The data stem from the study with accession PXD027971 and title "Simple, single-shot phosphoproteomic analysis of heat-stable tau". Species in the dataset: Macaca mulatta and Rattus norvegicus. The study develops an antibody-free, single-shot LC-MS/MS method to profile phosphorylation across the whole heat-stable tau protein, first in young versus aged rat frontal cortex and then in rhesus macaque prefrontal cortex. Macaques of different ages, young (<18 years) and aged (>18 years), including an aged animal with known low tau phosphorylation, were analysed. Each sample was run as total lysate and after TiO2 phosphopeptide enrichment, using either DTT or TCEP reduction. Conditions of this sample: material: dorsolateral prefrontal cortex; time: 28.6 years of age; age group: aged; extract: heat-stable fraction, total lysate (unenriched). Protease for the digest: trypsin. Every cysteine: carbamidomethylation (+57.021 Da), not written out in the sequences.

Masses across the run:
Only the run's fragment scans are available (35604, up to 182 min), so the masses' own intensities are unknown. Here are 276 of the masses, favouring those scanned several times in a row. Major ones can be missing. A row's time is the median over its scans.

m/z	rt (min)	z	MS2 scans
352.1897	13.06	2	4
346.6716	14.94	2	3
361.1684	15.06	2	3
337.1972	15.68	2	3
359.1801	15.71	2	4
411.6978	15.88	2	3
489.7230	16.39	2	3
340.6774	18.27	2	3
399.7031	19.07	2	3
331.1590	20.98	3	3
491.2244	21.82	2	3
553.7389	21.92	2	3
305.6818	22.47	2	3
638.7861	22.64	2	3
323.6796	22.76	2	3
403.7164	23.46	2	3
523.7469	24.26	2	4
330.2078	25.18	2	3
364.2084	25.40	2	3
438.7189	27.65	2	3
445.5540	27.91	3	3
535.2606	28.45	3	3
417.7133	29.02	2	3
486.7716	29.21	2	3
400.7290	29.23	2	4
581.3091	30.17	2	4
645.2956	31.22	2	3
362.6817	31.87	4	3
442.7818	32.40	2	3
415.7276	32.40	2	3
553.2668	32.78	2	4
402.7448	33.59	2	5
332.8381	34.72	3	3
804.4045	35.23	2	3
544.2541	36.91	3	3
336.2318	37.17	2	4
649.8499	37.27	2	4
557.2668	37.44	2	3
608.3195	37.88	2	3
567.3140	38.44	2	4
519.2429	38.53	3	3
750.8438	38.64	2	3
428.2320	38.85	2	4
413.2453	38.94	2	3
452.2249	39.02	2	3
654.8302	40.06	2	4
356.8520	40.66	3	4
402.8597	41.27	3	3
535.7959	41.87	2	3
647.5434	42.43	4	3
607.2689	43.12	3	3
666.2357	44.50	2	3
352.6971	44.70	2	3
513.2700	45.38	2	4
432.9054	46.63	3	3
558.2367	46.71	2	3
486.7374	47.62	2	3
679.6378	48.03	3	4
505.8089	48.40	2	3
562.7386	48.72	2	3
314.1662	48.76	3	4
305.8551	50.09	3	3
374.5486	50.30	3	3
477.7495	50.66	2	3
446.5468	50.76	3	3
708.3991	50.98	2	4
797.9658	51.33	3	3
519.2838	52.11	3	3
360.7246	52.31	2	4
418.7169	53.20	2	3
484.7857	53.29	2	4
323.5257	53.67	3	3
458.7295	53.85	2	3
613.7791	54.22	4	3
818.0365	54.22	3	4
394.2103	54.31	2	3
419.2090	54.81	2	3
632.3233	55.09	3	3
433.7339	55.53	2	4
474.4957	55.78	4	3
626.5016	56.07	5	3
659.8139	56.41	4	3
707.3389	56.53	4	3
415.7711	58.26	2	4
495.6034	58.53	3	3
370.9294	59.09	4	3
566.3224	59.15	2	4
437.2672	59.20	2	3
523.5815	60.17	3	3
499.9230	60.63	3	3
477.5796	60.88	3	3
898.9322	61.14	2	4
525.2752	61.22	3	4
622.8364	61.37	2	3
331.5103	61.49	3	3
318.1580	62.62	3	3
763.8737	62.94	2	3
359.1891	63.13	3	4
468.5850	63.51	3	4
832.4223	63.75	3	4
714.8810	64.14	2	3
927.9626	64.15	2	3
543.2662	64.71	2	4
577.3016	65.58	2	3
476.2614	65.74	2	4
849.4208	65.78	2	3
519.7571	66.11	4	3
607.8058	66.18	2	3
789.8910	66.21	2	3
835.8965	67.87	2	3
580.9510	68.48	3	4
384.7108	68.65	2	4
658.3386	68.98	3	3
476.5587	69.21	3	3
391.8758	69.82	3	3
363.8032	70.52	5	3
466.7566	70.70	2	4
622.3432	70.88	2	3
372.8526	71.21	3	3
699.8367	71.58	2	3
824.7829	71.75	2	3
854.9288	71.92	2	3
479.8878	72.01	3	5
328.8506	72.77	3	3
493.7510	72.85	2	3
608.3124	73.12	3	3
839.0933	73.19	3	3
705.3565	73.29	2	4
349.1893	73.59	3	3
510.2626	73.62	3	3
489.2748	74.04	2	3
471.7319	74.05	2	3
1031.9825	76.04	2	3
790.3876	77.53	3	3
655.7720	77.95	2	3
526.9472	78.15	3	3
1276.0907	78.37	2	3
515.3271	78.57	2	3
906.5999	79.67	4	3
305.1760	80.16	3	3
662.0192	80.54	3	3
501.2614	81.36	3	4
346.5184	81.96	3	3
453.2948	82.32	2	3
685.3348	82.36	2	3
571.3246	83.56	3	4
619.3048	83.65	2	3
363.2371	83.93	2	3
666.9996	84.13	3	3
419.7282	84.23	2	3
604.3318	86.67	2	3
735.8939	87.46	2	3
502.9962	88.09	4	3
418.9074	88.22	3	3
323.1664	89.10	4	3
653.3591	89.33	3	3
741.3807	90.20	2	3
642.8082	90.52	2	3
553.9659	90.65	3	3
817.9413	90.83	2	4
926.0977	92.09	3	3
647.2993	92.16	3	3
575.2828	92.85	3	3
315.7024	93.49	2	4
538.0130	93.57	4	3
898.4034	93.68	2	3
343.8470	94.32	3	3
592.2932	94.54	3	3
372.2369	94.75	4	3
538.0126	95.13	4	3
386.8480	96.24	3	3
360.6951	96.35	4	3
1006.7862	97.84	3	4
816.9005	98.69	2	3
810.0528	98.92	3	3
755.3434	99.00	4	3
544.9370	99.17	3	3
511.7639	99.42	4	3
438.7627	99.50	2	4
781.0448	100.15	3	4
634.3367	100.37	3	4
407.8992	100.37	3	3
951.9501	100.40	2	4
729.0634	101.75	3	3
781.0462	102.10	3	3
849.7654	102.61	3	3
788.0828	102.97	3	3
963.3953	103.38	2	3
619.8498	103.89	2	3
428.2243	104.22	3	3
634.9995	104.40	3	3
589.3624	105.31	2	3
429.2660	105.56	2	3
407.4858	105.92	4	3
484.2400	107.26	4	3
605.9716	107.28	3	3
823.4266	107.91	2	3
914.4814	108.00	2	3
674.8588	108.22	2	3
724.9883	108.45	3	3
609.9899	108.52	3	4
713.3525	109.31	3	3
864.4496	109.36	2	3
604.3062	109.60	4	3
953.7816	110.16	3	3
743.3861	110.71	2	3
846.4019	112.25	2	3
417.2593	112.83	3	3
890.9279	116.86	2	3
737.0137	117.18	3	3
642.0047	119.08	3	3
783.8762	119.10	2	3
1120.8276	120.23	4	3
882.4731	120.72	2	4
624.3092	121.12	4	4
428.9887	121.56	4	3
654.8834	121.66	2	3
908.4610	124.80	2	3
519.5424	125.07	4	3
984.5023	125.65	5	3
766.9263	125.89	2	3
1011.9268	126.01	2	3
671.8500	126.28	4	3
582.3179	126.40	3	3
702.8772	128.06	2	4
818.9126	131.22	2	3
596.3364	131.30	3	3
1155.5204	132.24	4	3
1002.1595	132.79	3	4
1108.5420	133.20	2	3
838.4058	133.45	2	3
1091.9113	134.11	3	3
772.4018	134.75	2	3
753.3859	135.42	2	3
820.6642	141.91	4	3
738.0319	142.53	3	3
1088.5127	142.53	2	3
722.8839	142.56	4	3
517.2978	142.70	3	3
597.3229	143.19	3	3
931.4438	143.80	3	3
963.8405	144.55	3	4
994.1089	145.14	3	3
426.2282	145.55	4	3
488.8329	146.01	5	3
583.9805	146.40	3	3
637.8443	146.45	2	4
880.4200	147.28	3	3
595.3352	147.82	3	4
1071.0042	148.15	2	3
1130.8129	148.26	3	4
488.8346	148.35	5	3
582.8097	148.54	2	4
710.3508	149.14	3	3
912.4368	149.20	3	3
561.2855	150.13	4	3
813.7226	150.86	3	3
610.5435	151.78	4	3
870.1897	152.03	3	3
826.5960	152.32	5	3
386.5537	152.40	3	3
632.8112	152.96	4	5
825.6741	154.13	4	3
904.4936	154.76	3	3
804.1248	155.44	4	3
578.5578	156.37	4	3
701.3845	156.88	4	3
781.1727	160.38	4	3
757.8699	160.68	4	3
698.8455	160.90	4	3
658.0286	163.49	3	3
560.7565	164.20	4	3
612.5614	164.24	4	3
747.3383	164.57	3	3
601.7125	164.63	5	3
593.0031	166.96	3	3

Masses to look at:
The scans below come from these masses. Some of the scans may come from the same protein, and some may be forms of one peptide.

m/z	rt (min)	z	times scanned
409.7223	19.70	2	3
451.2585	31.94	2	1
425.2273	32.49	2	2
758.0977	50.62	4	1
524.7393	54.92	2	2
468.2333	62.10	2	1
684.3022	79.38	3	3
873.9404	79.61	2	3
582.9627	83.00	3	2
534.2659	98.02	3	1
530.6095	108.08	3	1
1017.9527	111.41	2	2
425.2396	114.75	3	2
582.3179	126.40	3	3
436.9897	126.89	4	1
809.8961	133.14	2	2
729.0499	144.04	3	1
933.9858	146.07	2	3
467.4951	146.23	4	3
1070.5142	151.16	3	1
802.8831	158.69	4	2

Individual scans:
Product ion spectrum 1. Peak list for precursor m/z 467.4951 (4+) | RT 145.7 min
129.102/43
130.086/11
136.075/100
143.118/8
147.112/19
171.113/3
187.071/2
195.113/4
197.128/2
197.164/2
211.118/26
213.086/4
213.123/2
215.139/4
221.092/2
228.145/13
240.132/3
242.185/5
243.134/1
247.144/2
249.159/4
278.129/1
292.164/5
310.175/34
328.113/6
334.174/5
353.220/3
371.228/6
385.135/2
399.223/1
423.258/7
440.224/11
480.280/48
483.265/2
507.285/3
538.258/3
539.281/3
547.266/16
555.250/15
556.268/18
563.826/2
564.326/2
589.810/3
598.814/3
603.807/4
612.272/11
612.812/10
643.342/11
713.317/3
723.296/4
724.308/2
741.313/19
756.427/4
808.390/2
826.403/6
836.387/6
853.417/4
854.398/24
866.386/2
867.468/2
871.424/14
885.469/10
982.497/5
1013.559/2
Interpreted peaks: y1+ +K (147.112), y2+ +Y (310.175), y3+ +L (423.258), y4+ +G (480.280), y5+ +Y (643.342), y6+ +L (756.427), y7+ +E (885.469), y8+ +K (1013.559), y8++ (507.285), y9++ +L (563.826), b2+ +AR (228.145), b4+ +PD (440.224), b5+ +D (555.250), b5++ (278.129), b6+ +G (612.272), b7+ +E (741.313), b8+ +L (854.398), b9+ +K (982.497), b10++ +E (556.268), b11++ +L (612.812), y1-H2O+ (129.102), y1-NH3+ (130.086), y2-H2O+ (292.164), b2-NH3+ (211.118), b8-H2O+ (836.387), b10-H2O++ (547.266), b11-H2O++ (603.807), a7+ (713.317), a8+ (826.403), internal-GL-CO (143.118), internal-GL (171.113), internal-GE (187.071), internal-PD (213.086), internal-EL-CO (215.139), internal-YG (221.092), internal-LK (242.185), internal-EL (243.134), internal-PDD (328.113), internal-LYG (334.174), internal-ELK-H2O (353.220), internal-ELK (371.228), internal-PDDG (385.135), imm Y (136.075), y9++ isotope (564.326)
Best candidate: ARPDDGELKELYGLYK (near certain, 99%)

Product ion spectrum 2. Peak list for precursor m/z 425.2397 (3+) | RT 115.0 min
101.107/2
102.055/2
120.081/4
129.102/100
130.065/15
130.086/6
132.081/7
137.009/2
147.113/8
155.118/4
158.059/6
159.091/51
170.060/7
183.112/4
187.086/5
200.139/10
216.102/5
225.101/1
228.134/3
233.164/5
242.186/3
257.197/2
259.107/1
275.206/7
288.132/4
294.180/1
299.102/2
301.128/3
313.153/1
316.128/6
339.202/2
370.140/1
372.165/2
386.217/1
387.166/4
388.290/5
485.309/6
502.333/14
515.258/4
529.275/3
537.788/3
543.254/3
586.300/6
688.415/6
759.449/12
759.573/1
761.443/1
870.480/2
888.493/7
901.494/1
Interpreted peaks: y1+ +K (147.113), y2+ +K (275.206), y3+ +L (388.290), y4+ +N (502.333), y5+ +W (688.415), y6+ +A (759.449), y7+ +E (888.493), y8++ +W (537.788), b2+ +AK (200.139), b3+ +W (386.217), b4+ +E (515.258), b5+ +A (586.300), y1-H2O+ (129.102), y1-NH3+ (130.086), y2-H2O+ (257.197), y4-NH3+ (485.309), y7-H2O+ (870.480), y8-NH3++ (529.275), b2-NH3+ (183.112), internal-NL (228.134), internal-LK (242.186), internal-WE-CO (288.132), internal-WN (301.128), internal-WE (316.128), internal-AWN (372.165), internal-WEA (387.166), imm K (101.107), imm E (102.055), imm W (159.091)
Best candidate: AKWEAWNLKK (near certain, 99%)

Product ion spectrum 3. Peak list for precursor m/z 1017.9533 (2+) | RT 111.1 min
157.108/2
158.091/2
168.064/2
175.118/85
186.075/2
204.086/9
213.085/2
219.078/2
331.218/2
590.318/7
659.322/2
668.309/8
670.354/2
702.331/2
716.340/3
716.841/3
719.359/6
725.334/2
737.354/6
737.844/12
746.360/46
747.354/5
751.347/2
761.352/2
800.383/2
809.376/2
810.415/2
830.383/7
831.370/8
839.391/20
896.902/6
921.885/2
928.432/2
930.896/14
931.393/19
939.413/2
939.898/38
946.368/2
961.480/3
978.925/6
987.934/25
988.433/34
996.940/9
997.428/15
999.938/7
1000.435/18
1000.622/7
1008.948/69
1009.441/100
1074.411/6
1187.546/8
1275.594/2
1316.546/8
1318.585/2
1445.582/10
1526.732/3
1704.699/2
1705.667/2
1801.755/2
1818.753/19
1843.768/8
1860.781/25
Interpreted peaks: y1+ +R (175.118), y2+ +R (331.218), y4+ +MQ (590.318), y5+ +E (719.359), y7+ +LE (961.480), y11++ (746.360), y13++ +AD (839.391), y14++ +D (896.902), b9+ (1074.411), b11+ +LE (1316.546), b12+ +E (1445.582), b15+ +MQR (1860.781), b15++ (930.896), y1-H2O+ (157.108), y1-NH3+ (158.091), y5-NH3+ (702.331), y6-H2O+ (830.383), y6-NH3+ (831.370), y9-NH3+ (1187.546), y11-H2O++ (737.354), y11-NH3++ (737.844), b15-NH3+ (1843.768), b15-H2O++ (921.885), precursor-H2O++ (1008.948), precursor-NH3++ (1009.441), b15++ isotope (931.393)
Best candidate: (ac)-AEDADMRNELEEMQRR (very likely, 90%); or (ac)-AEDADRMNELEEMQRR (long shot, 10%)
The order of two neighbouring residues is in doubt.

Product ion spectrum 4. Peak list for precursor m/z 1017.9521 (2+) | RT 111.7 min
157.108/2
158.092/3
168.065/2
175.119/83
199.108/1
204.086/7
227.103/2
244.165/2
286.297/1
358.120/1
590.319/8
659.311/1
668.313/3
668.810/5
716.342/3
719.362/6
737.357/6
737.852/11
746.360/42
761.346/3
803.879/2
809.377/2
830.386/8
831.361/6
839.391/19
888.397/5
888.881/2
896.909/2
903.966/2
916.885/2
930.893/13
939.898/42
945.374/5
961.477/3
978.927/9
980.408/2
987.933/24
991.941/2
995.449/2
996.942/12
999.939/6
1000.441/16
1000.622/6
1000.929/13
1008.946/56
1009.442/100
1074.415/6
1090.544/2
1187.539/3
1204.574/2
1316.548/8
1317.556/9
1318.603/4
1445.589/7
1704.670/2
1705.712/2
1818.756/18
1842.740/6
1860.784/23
Same precursor as scan 3. Recurring here: that scan's b15++, y1+, y4+, y5+, y7+, y11++, y13++ and y14++.
Interpreted peaks: y1+ +R (175.119), y4+ +MQR (590.319), y5+ +E (719.362), y7+ +LE (961.477), y8+ +E (1090.544), y9+ +N (1204.574), y11++ +MR (746.360), y12++ +D (803.879), y13++ +A (839.391), y14++ +D (896.909), b3+ +(ac)-AED (358.120), b8+ (945.374), b9+ +E (1074.415), b11+ +LE (1316.548), b12+ +E (1445.589), b14+ +MQ (1704.670), b15+ +R (1860.784), b15++ (930.893), y1-H2O+ (157.108), y1-NH3+ (158.092), y6-H2O+ (830.386), y9-NH3+ (1187.539), y11-H2O++ (737.357), y11-NH3++ (737.852), y14-NH3++ (888.397), precursor-H2O++ (1008.946), precursor-NH3++ (1009.442), b11+ isotope (1317.556)
Best candidate: (ac)-AEDADMRNELEEMQRR (near certain, 98%)

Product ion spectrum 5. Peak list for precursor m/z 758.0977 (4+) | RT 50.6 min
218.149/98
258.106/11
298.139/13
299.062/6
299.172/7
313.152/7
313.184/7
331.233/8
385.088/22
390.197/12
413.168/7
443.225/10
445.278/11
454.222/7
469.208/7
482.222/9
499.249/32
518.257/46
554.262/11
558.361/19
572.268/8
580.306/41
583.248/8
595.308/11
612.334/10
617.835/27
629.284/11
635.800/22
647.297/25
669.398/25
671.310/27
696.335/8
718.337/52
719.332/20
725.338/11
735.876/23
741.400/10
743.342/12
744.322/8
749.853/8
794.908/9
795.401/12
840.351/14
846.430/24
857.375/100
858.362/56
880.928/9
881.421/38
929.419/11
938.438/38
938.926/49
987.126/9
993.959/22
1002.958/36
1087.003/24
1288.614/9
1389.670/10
Interpreted peaks: no assignments
Best candidate: unknown

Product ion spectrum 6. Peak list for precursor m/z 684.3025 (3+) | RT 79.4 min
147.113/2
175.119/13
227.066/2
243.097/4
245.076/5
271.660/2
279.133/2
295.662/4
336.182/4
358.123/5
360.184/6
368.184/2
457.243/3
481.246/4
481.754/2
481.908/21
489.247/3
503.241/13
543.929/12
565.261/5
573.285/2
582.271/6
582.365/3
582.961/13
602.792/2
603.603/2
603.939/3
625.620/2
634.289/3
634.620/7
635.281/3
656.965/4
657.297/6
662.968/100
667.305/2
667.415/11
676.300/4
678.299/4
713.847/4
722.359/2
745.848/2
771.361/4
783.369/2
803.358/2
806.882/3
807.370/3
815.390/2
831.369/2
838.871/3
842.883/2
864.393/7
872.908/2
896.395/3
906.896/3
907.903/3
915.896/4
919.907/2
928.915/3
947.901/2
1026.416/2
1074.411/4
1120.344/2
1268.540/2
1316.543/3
Interpreted peaks: y1+ +R (175.119), y4++ +MQR (295.662), y5++ +E (360.184), y7++ +LE (481.246), y9++ +NE (602.792), y13+++ (565.261), y14+++ +D (603.603), b2+ +(ac)-AE (243.097), b3+ +D (358.123), y4-NH3+ (573.285), y6-NH3+ (831.369), y11-NH3++ (745.848), y12-NH3++ (803.358), y13-NH3++ (838.871), y14-NH3++ (896.395), b9-CH4SO+ (1026.416), b11-CH4SO+ (1268.540), precursor-CH4SO+++ (662.968), precursor-H2O+++ (678.299), y14+++ isotope (603.939)
Best candidate: (ac)-AEDADM(ox)RNELEEMQRR (likely, 70%); or (ac)-AEDADMRNELEEM(ox)QRR (long shot, 20%)
The site of the modification is ambiguous.

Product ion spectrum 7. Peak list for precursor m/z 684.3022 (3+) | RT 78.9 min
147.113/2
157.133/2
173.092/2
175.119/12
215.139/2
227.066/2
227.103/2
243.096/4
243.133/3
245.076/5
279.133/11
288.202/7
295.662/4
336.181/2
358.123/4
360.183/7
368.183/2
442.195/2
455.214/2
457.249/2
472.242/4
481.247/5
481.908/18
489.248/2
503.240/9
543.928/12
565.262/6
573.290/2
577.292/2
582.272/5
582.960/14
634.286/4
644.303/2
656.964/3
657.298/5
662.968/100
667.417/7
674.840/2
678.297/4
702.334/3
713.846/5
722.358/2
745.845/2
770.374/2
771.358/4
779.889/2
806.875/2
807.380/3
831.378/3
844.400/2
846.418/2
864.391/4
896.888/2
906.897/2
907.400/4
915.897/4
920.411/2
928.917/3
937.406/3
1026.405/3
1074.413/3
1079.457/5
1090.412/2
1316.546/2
Against scan 4, this peptide measures about 16.00 Da heavier. Recurring here: scan 4's b3+ and y1+. Shifted by that mass: that scan's b9+ to 1090.412.
Interpreted peaks: y1+ +R (175.119), y4++ +MQR (295.662), y5++ +E (360.183), y7++ +LE (481.247), y13+++ (565.262), b2+ +(ac)-AE (243.096), b3+ +D (358.123), b9+ (1090.412), y4-NH3+ (573.290), y5-NH3+ (702.334), y6-NH3+ (831.378), y7-H2O++ (472.242), y11-NH3++ (745.845), b9-CH4SO+ (1026.405), precursor-CH4SO+++ (662.968), precursor-H2O+++ (678.297)
Best candidate: (ac)-AEDADM(ox)RNELEEMQRR (very likely, 90%)

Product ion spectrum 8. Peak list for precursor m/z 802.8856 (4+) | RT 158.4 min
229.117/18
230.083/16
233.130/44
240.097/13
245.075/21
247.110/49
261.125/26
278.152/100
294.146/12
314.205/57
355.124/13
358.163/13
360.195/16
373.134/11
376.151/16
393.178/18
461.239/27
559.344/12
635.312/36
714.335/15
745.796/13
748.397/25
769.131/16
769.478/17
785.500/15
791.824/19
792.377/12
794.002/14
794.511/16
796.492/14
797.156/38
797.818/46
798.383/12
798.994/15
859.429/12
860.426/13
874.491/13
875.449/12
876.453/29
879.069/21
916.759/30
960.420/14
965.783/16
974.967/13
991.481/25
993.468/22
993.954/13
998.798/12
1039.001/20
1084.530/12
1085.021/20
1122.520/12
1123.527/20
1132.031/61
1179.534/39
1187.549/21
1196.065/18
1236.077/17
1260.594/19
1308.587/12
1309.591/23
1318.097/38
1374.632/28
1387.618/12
Interpreted peaks: y2+ +MK (278.152), y3+ +D (393.178), y5+ +NK (635.312), y6+ +I (748.397), y7+ +Q (876.453), y8+ +D (991.481), y9+ +M (1122.520), y10+ +G (1179.534), y11+ +E (1308.587), y16++ (974.967), y17++ +Q (1039.001), y19++ +GE (1132.031), y20++ +Q (1196.065), y22++ +DE (1318.097), y22+++ (879.069), y23++ +L (1374.632), y23+++ (916.759), y24+++ +M(ox) (965.783), y25+++ +V (998.798), b3+ +TLV (314.205), b4+ +M(ox) (461.239), y2-NH3+ (261.125), y3-NH3+ (376.151), y7-NH3+ (859.429), y19-NH3++ (1123.527), y20-NH3++ (1187.549), y22-NH3++ (1309.591), precursor-H2O++++ (798.383), internal-LD (229.117), internal-DE (245.075), internal-VM(ox) (247.110), internal-DEQ-H2O (355.124), internal-LVM(ox) (360.195), internal-DEQ (373.134), y7-NH3+ isotope (860.426)
Best candidate: TLVM(ox)LDEQGEQLERIEEGMDQINKDMK (near certain, 99%)

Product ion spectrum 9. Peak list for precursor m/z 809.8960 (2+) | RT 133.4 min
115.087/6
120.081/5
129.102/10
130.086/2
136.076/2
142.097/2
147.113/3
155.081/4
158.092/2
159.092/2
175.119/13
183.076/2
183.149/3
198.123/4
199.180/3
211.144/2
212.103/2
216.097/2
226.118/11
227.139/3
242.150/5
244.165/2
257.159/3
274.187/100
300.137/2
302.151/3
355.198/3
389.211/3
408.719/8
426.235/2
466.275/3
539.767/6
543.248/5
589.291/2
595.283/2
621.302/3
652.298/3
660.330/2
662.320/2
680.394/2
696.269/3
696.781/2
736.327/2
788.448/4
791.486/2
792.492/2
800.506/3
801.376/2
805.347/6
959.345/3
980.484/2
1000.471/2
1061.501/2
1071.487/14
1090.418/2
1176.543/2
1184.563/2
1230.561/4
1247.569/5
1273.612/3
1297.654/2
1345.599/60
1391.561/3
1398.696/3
Interpreted peaks: y1+ +R (175.119), y2+ +V (274.187), y3+ +D (389.211), y5+ +AE (589.291), y6+ +A (660.330), y7++ +R (408.719), y9++ +FD (539.767), b2+ +(ac)-AL (227.139), b3+ +Q (355.198), b4+ +A (426.235), b12+ (1345.599), y1-NH3+ (158.092), y2-NH3+ (257.159), y9-NH3+ (1061.501), y11-NH3+ (1247.569), precursor-NH3++ (801.376), internal-LQ (242.150), imm F (120.081)
Best candidate: (ac)-ALQADFDRAAEDVR (near certain, 99%)

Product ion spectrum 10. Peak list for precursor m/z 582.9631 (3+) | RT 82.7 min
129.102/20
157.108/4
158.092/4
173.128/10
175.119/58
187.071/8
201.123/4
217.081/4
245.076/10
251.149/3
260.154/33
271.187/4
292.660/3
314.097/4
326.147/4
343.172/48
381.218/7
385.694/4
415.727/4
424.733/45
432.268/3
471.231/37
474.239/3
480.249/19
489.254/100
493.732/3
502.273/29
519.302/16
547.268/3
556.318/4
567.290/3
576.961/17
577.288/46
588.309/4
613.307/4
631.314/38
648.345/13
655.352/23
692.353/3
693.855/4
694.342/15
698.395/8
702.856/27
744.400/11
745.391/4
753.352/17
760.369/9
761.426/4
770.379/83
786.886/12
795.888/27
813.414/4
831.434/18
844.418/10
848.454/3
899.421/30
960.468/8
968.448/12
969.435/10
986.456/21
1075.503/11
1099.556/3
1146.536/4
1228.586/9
Interpreted peaks: y1+ +R (175.119), y3+ +TR (432.268), y4+ +S (519.302), y4++ (260.154), y5+ +E (648.345), y6+ +L (761.426), y6++ (381.218), y7+ +S (848.454), y7++ (424.733), y8++ +E (489.254), y12++ (702.856), y13++ +D (760.369), y14++ +A (795.888), b3+ +RAD (343.172), b4+ +Q (471.231), b5++ +L (292.660), b6+ +A (655.352), b7+ +D (770.379), b7++ (385.694), b8+ +E (899.421), b9+ +S (986.456), b9++ (493.732), b11+ +LE (1228.586), b14++ +STR (786.886), y1-H2O+ (157.108), y1-NH3+ (158.092), y4-NH3+ (502.273), y4-H2O++ (251.149), y5-NH3+ (631.314), y6-NH3+ (744.400), y7-NH3+ (831.434), y7-H2O++ (415.727), y8-NH3+ (960.468), y8-H2O++ (480.249), y9-NH3+ (1075.503), y10-NH3+ (1146.536), y12-H2O++ (693.855), y12-NH3++ (694.342), b3-NH3+ (326.147), b5-NH3+ (567.290), b7-NH3+ (753.352), b9-H2O+ (968.448), b9-NH3+ (969.435), precursor-H2O+++ (576.961), precursor-NH3+++ (577.288), internal-SL-CO (173.128), internal-AD (187.071), internal-SL (201.123), internal-ES (217.081), internal-DE (245.076)
Best candidate: RADQLADESLESTRR (near certain, 99%)

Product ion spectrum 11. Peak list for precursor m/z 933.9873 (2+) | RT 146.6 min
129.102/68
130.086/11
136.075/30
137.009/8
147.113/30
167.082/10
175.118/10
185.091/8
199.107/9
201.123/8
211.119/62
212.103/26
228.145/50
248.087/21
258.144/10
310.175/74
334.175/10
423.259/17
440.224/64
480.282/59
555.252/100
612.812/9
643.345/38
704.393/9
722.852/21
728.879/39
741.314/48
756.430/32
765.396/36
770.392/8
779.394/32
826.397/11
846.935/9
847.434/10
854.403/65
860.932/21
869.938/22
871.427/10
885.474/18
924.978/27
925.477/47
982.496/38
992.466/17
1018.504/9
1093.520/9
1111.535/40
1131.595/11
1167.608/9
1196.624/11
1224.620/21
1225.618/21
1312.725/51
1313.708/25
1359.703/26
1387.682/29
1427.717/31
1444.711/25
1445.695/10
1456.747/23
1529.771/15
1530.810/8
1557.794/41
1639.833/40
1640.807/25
The same neutral mass as scan 1, in a different charge state. Recurring here: scan 1's b11++, y1+, y2+, y3+, y4+, y5+, y6+ and y7+.
Interpreted peaks: y1+ +K (147.113), y2+ +Y (310.175), y3+ +L (423.259), y4+ +G (480.282), y5+ +Y (643.345), y6+ +L (756.430), y7+ +E (885.474), y11+ (1312.725), y14+ +PDD (1639.833), b2+ +AR (228.145), b4+ +PD (440.224), b5+ +D (555.252), b7+ +GE (741.314), b8+ +L (854.403), b9+ +K (982.496), b10+ +E (1111.535), b11+ +L (1224.620), b11++ (612.812), b12+ +Y (1387.682), b13+ +G (1444.711), b13++ (722.852), b14+ +L (1557.794), b14++ (779.394), b15++ +Y (860.932), y1-H2O+ (129.102), y1-NH3+ (130.086), b2-NH3+ (211.119), b10-H2O+ (1093.520), b14-H2O++ (770.392), a11+ (1196.624), precursor-H2O++ (924.978), precursor-NH3++ (925.477), internal-KE (258.144), internal-LYG (334.175), imm Y (136.075), b11+ isotope (1225.618)
Best candidate: ARPDDGELKELYGLYK (near certain, 99%)

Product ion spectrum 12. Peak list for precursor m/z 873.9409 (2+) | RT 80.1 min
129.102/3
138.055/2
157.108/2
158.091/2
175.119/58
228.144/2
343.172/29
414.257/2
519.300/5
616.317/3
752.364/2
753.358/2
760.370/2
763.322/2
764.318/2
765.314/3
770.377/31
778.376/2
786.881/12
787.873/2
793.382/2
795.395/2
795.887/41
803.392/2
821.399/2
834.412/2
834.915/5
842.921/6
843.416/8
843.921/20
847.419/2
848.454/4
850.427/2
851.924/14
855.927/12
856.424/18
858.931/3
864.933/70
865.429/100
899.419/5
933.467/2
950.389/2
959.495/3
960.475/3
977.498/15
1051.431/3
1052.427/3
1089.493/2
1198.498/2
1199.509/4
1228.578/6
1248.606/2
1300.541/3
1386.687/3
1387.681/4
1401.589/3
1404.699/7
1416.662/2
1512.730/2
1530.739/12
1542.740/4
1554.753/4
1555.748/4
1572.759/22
The same neutral mass as scan 10, at another charge, but 3 min earlier. The peaks in common include that scan's b8+, b11+, b14++, y1+, y4+, y7+, y13++ and y14++.
Interpreted peaks: y1+ +R (175.119), y4+ +STR (519.300), y7+ +SLE (848.454), y8+ +E (977.498), y12+ (1404.699), y13++ +D (760.370), y14++ +A (795.887), b2+ +RA (228.144), b3+ +D (343.172), b7+ (770.377), b8+ +E (899.419), b11+ +SLE (1228.578), b13+ +ST (1416.662), b14+ +R (1572.759), b14++ (786.881), y1-H2O+ (157.108), y1-NH3+ (158.091), y3-H2O+ (414.257), y8-H2O+ (959.495), y8-NH3+ (960.475), y12-H2O+ (1386.687), y12-NH3+ (1387.681), b7-H2O+ (752.364), b14-H2O+ (1554.753), b14-NH3++ (778.376), precursor-H2O++ (864.933), precursor-NH3++ (865.429), b14-H2O+ isotope (1555.748)
Best candidate: RADQLADESLESTRR (near certain, 99%)

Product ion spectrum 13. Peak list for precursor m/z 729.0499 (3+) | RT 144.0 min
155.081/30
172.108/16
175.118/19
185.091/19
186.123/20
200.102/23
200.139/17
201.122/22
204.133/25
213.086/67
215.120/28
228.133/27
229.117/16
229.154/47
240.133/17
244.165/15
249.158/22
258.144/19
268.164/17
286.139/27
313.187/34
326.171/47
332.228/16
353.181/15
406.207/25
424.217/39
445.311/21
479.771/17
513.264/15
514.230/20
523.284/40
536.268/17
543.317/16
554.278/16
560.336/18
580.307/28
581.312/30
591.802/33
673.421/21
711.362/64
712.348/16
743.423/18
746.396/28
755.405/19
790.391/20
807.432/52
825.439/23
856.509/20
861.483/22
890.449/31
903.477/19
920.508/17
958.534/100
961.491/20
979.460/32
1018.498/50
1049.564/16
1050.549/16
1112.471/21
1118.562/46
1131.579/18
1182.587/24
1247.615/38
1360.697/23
Interpreted peaks: y2+ +GK (204.133), y3+ +K (332.228), y4+ +L (445.311), y5+ +D (560.336), y6+ +L (673.421), y8+ +GM (861.483), y9+ +P (958.534), y9++ (479.771), y10+ +C (1118.562), y11+ +E (1247.615), y12+ +I (1360.697), b2+ +QA (200.102), b3+ +I (313.187), b8+ (825.439), y2-H2O+ (186.123), y5-NH3+ (543.317), b6-H2O+ (580.307), b8-H2O+ (807.432), b9-H2O+ (920.508), b10-H2O+ (1049.564), b10-NH3+ (1050.549), a2+ (172.108), internal-IGD (286.139), internal-PGMLD (514.230)
Best candidate: QAIIGDINIECPGMLDLKGK (near certain, 99%)

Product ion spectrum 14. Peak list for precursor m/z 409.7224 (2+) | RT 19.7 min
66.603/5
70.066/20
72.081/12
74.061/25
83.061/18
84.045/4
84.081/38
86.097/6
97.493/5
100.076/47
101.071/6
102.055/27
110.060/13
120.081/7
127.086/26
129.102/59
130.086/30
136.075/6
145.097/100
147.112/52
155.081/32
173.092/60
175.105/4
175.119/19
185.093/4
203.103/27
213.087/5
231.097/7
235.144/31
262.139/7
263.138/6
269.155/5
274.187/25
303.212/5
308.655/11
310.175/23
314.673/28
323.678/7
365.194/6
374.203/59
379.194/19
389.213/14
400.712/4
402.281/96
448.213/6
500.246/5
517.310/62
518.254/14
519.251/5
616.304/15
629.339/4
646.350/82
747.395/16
Interpreted peaks: y1+ +K (147.112), y2+ +R (303.212), y3+ +V (402.281), y4+ +D (517.310), y5+ +E (646.350), y5++ (323.678), y6+ +T (747.395), y6++ (374.203), b2+ +AT (173.092), y1-H2O+ (129.102), y1-NH3+ (130.086), y5-H2O++ (314.673), y6-H2O++ (365.194), b2-H2O+ (155.081), a2+ (145.097), precursor-H2O++ (400.712), internal-TE-CO (203.103), internal-TE-H2O (213.087), internal-TE (231.097), internal-EDVR (500.246), imm V (72.081), imm T (74.061), imm E-H2O (84.045), imm K-NH3 (84.081), imm E (102.055)
Best candidate: ATEDVRK (near certain, 99%)

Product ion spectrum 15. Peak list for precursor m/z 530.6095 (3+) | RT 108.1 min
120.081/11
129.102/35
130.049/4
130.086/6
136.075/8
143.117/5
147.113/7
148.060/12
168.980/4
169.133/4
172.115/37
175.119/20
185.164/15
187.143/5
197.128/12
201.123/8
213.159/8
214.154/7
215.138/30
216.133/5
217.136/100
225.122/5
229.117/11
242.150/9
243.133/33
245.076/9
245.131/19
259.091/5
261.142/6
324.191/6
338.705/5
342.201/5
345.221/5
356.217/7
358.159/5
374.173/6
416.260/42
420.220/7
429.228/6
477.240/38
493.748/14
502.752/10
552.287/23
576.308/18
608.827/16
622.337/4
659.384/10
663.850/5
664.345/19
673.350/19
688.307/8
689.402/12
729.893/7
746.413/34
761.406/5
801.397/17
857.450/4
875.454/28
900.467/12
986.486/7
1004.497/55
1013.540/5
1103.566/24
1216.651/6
Interpreted peaks: y1+ +R (175.119), y3+ +GI (345.221), y4+ +A (416.260), y6+ +KD (659.384), y7+ +S (746.413), y8+ +E (875.454), y9+ +E (1004.497), y9++ (502.752), y10+ +V (1103.566), y10++ (552.287), y11+ +L (1216.651), y11++ (608.827), y12++ +Q(deam) (673.350), y13++ +L (729.893), b2+ +ML (245.131), b3+ +Q(deam) (374.173), y8-H2O+ (857.450), y8-H2O++ (429.228), y9-H2O+ (986.486), y9-H2O++ (493.748), y12-H2O++ (664.345), a2+ (217.136), internal-LV-CO (185.164), internal-VE-CO (201.123), internal-LV (213.159), internal-LQ(deam)-CO (215.138), internal-SK (216.133), internal-VE (229.117), internal-AGI (242.150), internal-LQ(deam) (243.133), internal-EE (259.091), internal-Q(deam)LV (342.201), internal-LQ(deam)L (356.217), internal-VEE (358.159)
Best candidate: MLQ(deam)LVEESKDAGIR (near certain, 99%)

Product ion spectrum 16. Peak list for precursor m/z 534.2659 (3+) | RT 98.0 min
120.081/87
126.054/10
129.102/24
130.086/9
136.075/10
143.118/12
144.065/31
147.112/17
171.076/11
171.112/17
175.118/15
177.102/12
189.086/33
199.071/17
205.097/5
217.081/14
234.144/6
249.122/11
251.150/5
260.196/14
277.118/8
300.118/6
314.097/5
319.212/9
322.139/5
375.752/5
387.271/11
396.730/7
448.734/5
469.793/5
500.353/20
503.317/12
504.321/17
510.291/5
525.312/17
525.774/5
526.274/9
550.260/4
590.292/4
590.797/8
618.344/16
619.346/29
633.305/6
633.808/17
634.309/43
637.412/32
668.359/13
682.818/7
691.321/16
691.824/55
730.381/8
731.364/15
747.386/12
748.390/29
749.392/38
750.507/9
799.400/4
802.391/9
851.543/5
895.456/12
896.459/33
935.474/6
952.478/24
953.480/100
Interpreted peaks: y1+ +K (147.112), y2+ +S (234.144), y4+ +YI (510.291), y6+ +SA (668.359), y7+ +M (799.400), b8+ (802.391), y1-H2O+ (129.102), y1-NH3+ (130.086), imm Y (136.075)
Best candidate: KGLSTEDAMSAYISK (very likely, 90%)

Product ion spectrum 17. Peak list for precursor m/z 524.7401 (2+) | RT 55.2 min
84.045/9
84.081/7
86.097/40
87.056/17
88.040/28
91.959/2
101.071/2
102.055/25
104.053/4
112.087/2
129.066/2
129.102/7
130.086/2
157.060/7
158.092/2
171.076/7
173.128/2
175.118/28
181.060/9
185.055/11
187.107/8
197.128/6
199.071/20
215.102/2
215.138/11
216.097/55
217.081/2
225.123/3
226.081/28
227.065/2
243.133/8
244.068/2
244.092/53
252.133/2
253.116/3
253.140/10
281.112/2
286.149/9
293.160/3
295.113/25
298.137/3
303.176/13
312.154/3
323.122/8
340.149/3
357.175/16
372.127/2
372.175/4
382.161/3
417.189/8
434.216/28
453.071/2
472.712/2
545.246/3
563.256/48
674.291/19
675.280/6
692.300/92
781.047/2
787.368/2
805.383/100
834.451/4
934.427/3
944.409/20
Interpreted peaks: y1+ +R (175.118), y2+ +Q (303.176), y3+ +M (434.216), y4+ +E (563.256), y5+ +E (692.300), y6+ +L (805.383), y7+ +E (934.427), b2+ +NE (244.092), b3+ +L (357.175), y1-NH3+ (158.092), y2-NH3+ (286.149), y3-NH3+ (417.189), y4-H2O+ (545.246), y5-H2O+ (674.291), y5-NH3+ (675.280), y6-H2O+ (787.368), b2-H2O+ (226.081), b2-NH3+ (227.065), b3-NH3+ (340.149), a1+ (87.056), a2+ (216.097), internal-EL-CO (215.138), internal-EL-H2O (225.123), internal-EL (243.133), internal-ELE (372.175), imm E-H2O (84.045), imm L/I (86.097), imm Q (101.071), imm E (102.055), imm M (104.053), imm R-NH3 (112.087)
Best candidate: NELEEMQR (near certain, 99%)

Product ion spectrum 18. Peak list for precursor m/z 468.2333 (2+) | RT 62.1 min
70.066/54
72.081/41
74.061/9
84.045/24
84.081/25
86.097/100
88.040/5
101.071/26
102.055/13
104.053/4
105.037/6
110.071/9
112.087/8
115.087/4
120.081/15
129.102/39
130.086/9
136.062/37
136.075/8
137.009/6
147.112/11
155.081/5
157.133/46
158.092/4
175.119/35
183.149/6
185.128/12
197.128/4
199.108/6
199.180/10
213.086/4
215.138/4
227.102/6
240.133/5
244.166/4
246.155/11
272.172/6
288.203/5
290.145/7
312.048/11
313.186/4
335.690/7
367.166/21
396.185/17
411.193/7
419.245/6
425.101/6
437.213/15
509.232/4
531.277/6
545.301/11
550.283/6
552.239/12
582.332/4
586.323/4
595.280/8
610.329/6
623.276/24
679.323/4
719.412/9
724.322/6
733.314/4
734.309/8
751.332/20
Interpreted peaks: y1+ +R (175.119), y2+ +D (290.145), y3+ +F (437.213), y4+ +D (552.239), y5+ +A (623.276), y6+ +Q (751.332), b2+ +AL (185.128), b3+ +Q (313.186), y1-NH3+ (158.092), y6-NH3+ (734.309), y6-H2O++ (367.166), a2+ (157.133), imm Q-NH3 (84.045), imm L/I (86.097), imm D (88.040), imm Q (101.071), imm R-NH3 (112.087), imm F (120.081)
Best candidate: ALQADFDR (near certain, 99%)

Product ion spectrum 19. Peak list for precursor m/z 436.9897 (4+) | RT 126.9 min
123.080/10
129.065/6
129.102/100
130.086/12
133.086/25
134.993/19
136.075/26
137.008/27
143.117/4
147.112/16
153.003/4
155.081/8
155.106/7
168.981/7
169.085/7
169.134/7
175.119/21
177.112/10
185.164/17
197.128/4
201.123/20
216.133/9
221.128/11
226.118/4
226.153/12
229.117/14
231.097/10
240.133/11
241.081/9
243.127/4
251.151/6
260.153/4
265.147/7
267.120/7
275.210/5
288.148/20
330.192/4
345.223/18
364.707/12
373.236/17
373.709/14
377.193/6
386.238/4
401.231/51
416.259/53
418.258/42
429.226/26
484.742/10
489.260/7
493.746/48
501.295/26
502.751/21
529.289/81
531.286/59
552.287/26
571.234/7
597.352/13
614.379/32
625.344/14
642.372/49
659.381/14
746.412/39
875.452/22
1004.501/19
Against scan 15, this peptide measures about 155.12 Da heavier. Recurring here: scan 15's y3+, y4+, y6+, y7+, y8+, y9+, y9++ and y10++. Moved by the same mass: scan 15's b3+ to 529.289 (b4+ here).
Interpreted peaks: y1+ +R (175.119), y3+ +GI (345.223), y4+ +A (416.259), y5+ +D (531.286), y6+ +K (659.381), y6++ (330.192), y7+ +S (746.412), y7++ (373.709), y8+ +E (875.452), y9+ +E (1004.501), y9++ (502.751), y10++ +V (552.287), b2+ +RM (288.148), b3+ +L (401.231), b4+ +Q (529.289), b4++ (265.147), b5+ +L (642.372), y7-H2O++ (364.707), y8-H2O++ (429.226), y9-H2O++ (493.746), b5-NH3+ (625.344), a2+ (260.153), a3+ (373.236), a4+ (501.295), a5+ (614.379), internal-AG (129.065), internal-VE-CO (201.123), internal-SK (216.133), internal-VE (229.117)
Best candidate: RMLQLVEESKDAGIR (near certain, 99%)

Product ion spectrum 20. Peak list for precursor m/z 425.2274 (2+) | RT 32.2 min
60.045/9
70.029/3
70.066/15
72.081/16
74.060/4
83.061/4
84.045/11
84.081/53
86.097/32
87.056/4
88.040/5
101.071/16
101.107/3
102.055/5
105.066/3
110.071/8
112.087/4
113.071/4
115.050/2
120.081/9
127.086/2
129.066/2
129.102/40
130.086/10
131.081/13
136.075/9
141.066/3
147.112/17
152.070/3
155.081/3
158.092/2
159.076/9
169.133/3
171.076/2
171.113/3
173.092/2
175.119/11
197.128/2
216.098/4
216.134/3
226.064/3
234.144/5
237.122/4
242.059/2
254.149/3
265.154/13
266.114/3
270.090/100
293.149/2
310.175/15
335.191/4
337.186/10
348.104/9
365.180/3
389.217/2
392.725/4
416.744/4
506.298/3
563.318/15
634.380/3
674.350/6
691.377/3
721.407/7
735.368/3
Interpreted peaks: y1+ +K (147.112), y2+ +Y (310.175), y4+ +PV (506.298), y5+ +G (563.318), y6+ +Q (691.377), b2+ +AS (159.076), y1-H2O+ (129.102), y1-NH3+ (130.086), y2-NH3+ (293.149), y6-NH3+ (674.350), b2-H2O+ (141.066), a2+ (131.081), internal-GPV (254.149), imm S (60.045), imm P (70.066), imm V (72.081), imm Q-NH3 (84.045), imm K-NH3 (84.081), imm Q (101.071), imm K (101.107), imm Y (136.075)
Best candidate: ASQGPVYK (near certain, 99%)

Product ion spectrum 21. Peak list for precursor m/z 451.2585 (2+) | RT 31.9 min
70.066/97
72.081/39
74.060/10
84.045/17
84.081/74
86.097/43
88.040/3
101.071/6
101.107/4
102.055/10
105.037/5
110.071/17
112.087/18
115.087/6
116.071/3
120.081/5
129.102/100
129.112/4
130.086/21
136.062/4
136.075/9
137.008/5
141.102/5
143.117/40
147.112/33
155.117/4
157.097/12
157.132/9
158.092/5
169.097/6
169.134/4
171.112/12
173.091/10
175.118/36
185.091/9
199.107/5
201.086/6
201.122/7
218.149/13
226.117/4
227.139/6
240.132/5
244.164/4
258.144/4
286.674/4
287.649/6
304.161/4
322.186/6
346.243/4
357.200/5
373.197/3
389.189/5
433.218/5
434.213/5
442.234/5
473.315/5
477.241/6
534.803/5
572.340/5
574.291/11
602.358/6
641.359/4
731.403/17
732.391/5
Interpreted peaks: y1+ +R (175.118), y4+ +AVK (473.315), y5+ +E (602.358), y6+ +E (731.403), b2+ +AV (171.112), y1-NH3+ (158.092), y6-H2O++ (357.200), a2+ (143.117), imm V (72.081), imm E-H2O (84.045), imm K-NH3 (84.081), imm K (101.107), imm E (102.055), imm R-NH3 (112.087), imm R (129.112)
Best candidate: AVEEAVKR (likely, 80%)

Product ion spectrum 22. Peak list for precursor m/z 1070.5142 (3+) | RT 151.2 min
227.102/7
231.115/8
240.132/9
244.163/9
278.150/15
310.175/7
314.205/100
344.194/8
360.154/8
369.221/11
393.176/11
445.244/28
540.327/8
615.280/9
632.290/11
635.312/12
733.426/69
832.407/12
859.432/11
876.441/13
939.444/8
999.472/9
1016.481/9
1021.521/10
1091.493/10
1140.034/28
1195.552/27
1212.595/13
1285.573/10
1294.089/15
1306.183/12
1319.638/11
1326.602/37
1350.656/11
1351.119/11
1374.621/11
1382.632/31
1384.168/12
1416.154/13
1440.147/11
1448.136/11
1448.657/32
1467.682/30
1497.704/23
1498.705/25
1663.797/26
Interpreted peaks: y2+ +MK (278.150), y3+ +D (393.176), y5+ +NK (635.312), y7+ +QI (876.441), y10+ +GM(ox)D (1195.552), y19++ (1140.034), y23++ (1382.632), y24++ +M (1448.136), y25++ +V (1497.704), b3+ +TLV (314.205), b4+ +M (445.244), y7-NH3+ (859.432), y24-CH4SO++ (1416.154), b5-H2O+ (540.327), internal-MLD (360.154)
Best candidate: TLVMLDEQGEQLERIEEGM(ox)DQINKDMK picked at isotope +1 (very likely, 90%)

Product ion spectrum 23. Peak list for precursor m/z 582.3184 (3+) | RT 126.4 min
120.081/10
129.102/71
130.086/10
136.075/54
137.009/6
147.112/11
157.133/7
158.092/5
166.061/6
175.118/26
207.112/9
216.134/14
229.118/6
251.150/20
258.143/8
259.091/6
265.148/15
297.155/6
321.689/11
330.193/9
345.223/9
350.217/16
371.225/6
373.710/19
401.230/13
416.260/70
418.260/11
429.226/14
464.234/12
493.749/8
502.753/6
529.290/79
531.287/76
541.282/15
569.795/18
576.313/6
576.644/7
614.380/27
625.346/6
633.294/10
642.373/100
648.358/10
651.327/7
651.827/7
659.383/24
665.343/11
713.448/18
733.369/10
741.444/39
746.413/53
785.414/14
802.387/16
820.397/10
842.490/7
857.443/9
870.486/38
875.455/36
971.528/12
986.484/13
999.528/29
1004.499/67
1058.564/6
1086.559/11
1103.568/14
Same neutral mass as scan 19, at another charge and at about the same time. Recurring here: scan 19's y5+, y6+, y6++, y7+, y7++, y8+, y9+ and y9++.
Interpreted peaks: y1+ +R (175.118), y3+ +GI (345.223), y4+ +A (416.260), y5+ +D (531.287), y6+ +K (659.383), y6++ (330.193), y7+ +S (746.413), y7++ (373.710), y8+ +E (875.455), y9+ +E (1004.499), y9++ (502.753), y10+ +V (1103.568), b3+ +RML (401.230), b4+ +Q (529.290), b4++ (265.148), b5+ +L (642.373), b5++ (321.689), b6+ +V (741.444), b6++ (371.225), b7+ +E (870.486), b8+ +E (999.528), b9+ +S (1086.559), b11++ +KD (665.343), y1-NH3+ (158.092), y8-H2O+ (857.443), y8-H2O++ (429.226), y9-H2O+ (986.484), y9-H2O++ (493.749), b5-NH3+ (625.346), a5+ (614.380), a6+ (713.448), a7+ (842.490), a8+ (971.528), a9+ (1058.564), precursor-H2O+++ (576.313), precursor-NH3+++ (576.644), internal-SK (216.134), internal-VE (229.118), internal-EE (259.091)
Best candidate: RMLQLVEESKDAGIR (near certain, 99%)

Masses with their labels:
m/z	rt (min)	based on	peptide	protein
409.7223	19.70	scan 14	ATEDVRK	a variant or close relative of ACBD7
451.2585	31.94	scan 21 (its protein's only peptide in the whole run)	AVEEAVKR (uncertain)	CCDC91, if the peptide is right (rests on one peptide)
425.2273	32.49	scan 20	ASQGPVYK	CARHSP1
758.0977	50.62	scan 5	unknown	-
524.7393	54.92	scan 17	NELEEMQR	SNAP25
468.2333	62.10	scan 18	ALQADFDR	ACBD7
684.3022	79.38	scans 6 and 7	(ac)-AEDADM(ox)RNELEEMQRR	SNAP25
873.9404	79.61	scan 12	RADQLADESLESTRR	SNAP25
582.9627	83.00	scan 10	RADQLADESLESTRR	SNAP25
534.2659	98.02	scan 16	KGLSTEDAMSAYISK	ACBD7
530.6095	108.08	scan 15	MLQ(deam)LVEESKDAGIR	SNAP25
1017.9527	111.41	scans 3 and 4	(ac)-AEDADMRNELEEMQRR	SNAP25
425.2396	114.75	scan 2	AKWEAWNLKK	ACBD7
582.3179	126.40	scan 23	RMLQLVEESKDAGIR	SNAP25
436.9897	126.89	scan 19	RMLQLVEESKDAGIR	SNAP25
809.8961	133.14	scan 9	(ac)-ALQADFDRAAEDVR	ACBD7
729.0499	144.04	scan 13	QAIIGDINIECPGMLDLKGK	ACBD7
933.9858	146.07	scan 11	ARPDDGELKELYGLYK	ACBD7
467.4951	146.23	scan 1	ARPDDGELKELYGLYK	ACBD7
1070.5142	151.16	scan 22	TLVMLDEQGEQLERIEEGM(ox)DQINKDMK picked at isotope +1	SNAP25
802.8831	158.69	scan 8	TLVM(ox)LDEQGEQLERIEEGMDQINKDMK	SNAP25

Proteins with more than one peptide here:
- Scans 1, 2, 9, 11, 13, 14, 16 and 18: 7 peptides of Acyl-CoA-binding domain-containing protein 7 (ACBD7, A0A1D5QHH2) or of its close relatives.
- Scans 3, 4, 6, 7, 8, 10, 12, 15, 17, 19, 22 and 23: 6 peptides of Synaptosomal-associated protein 25 (SNAP25, P60877). These scans cover residues 2-72 of its 206 residues.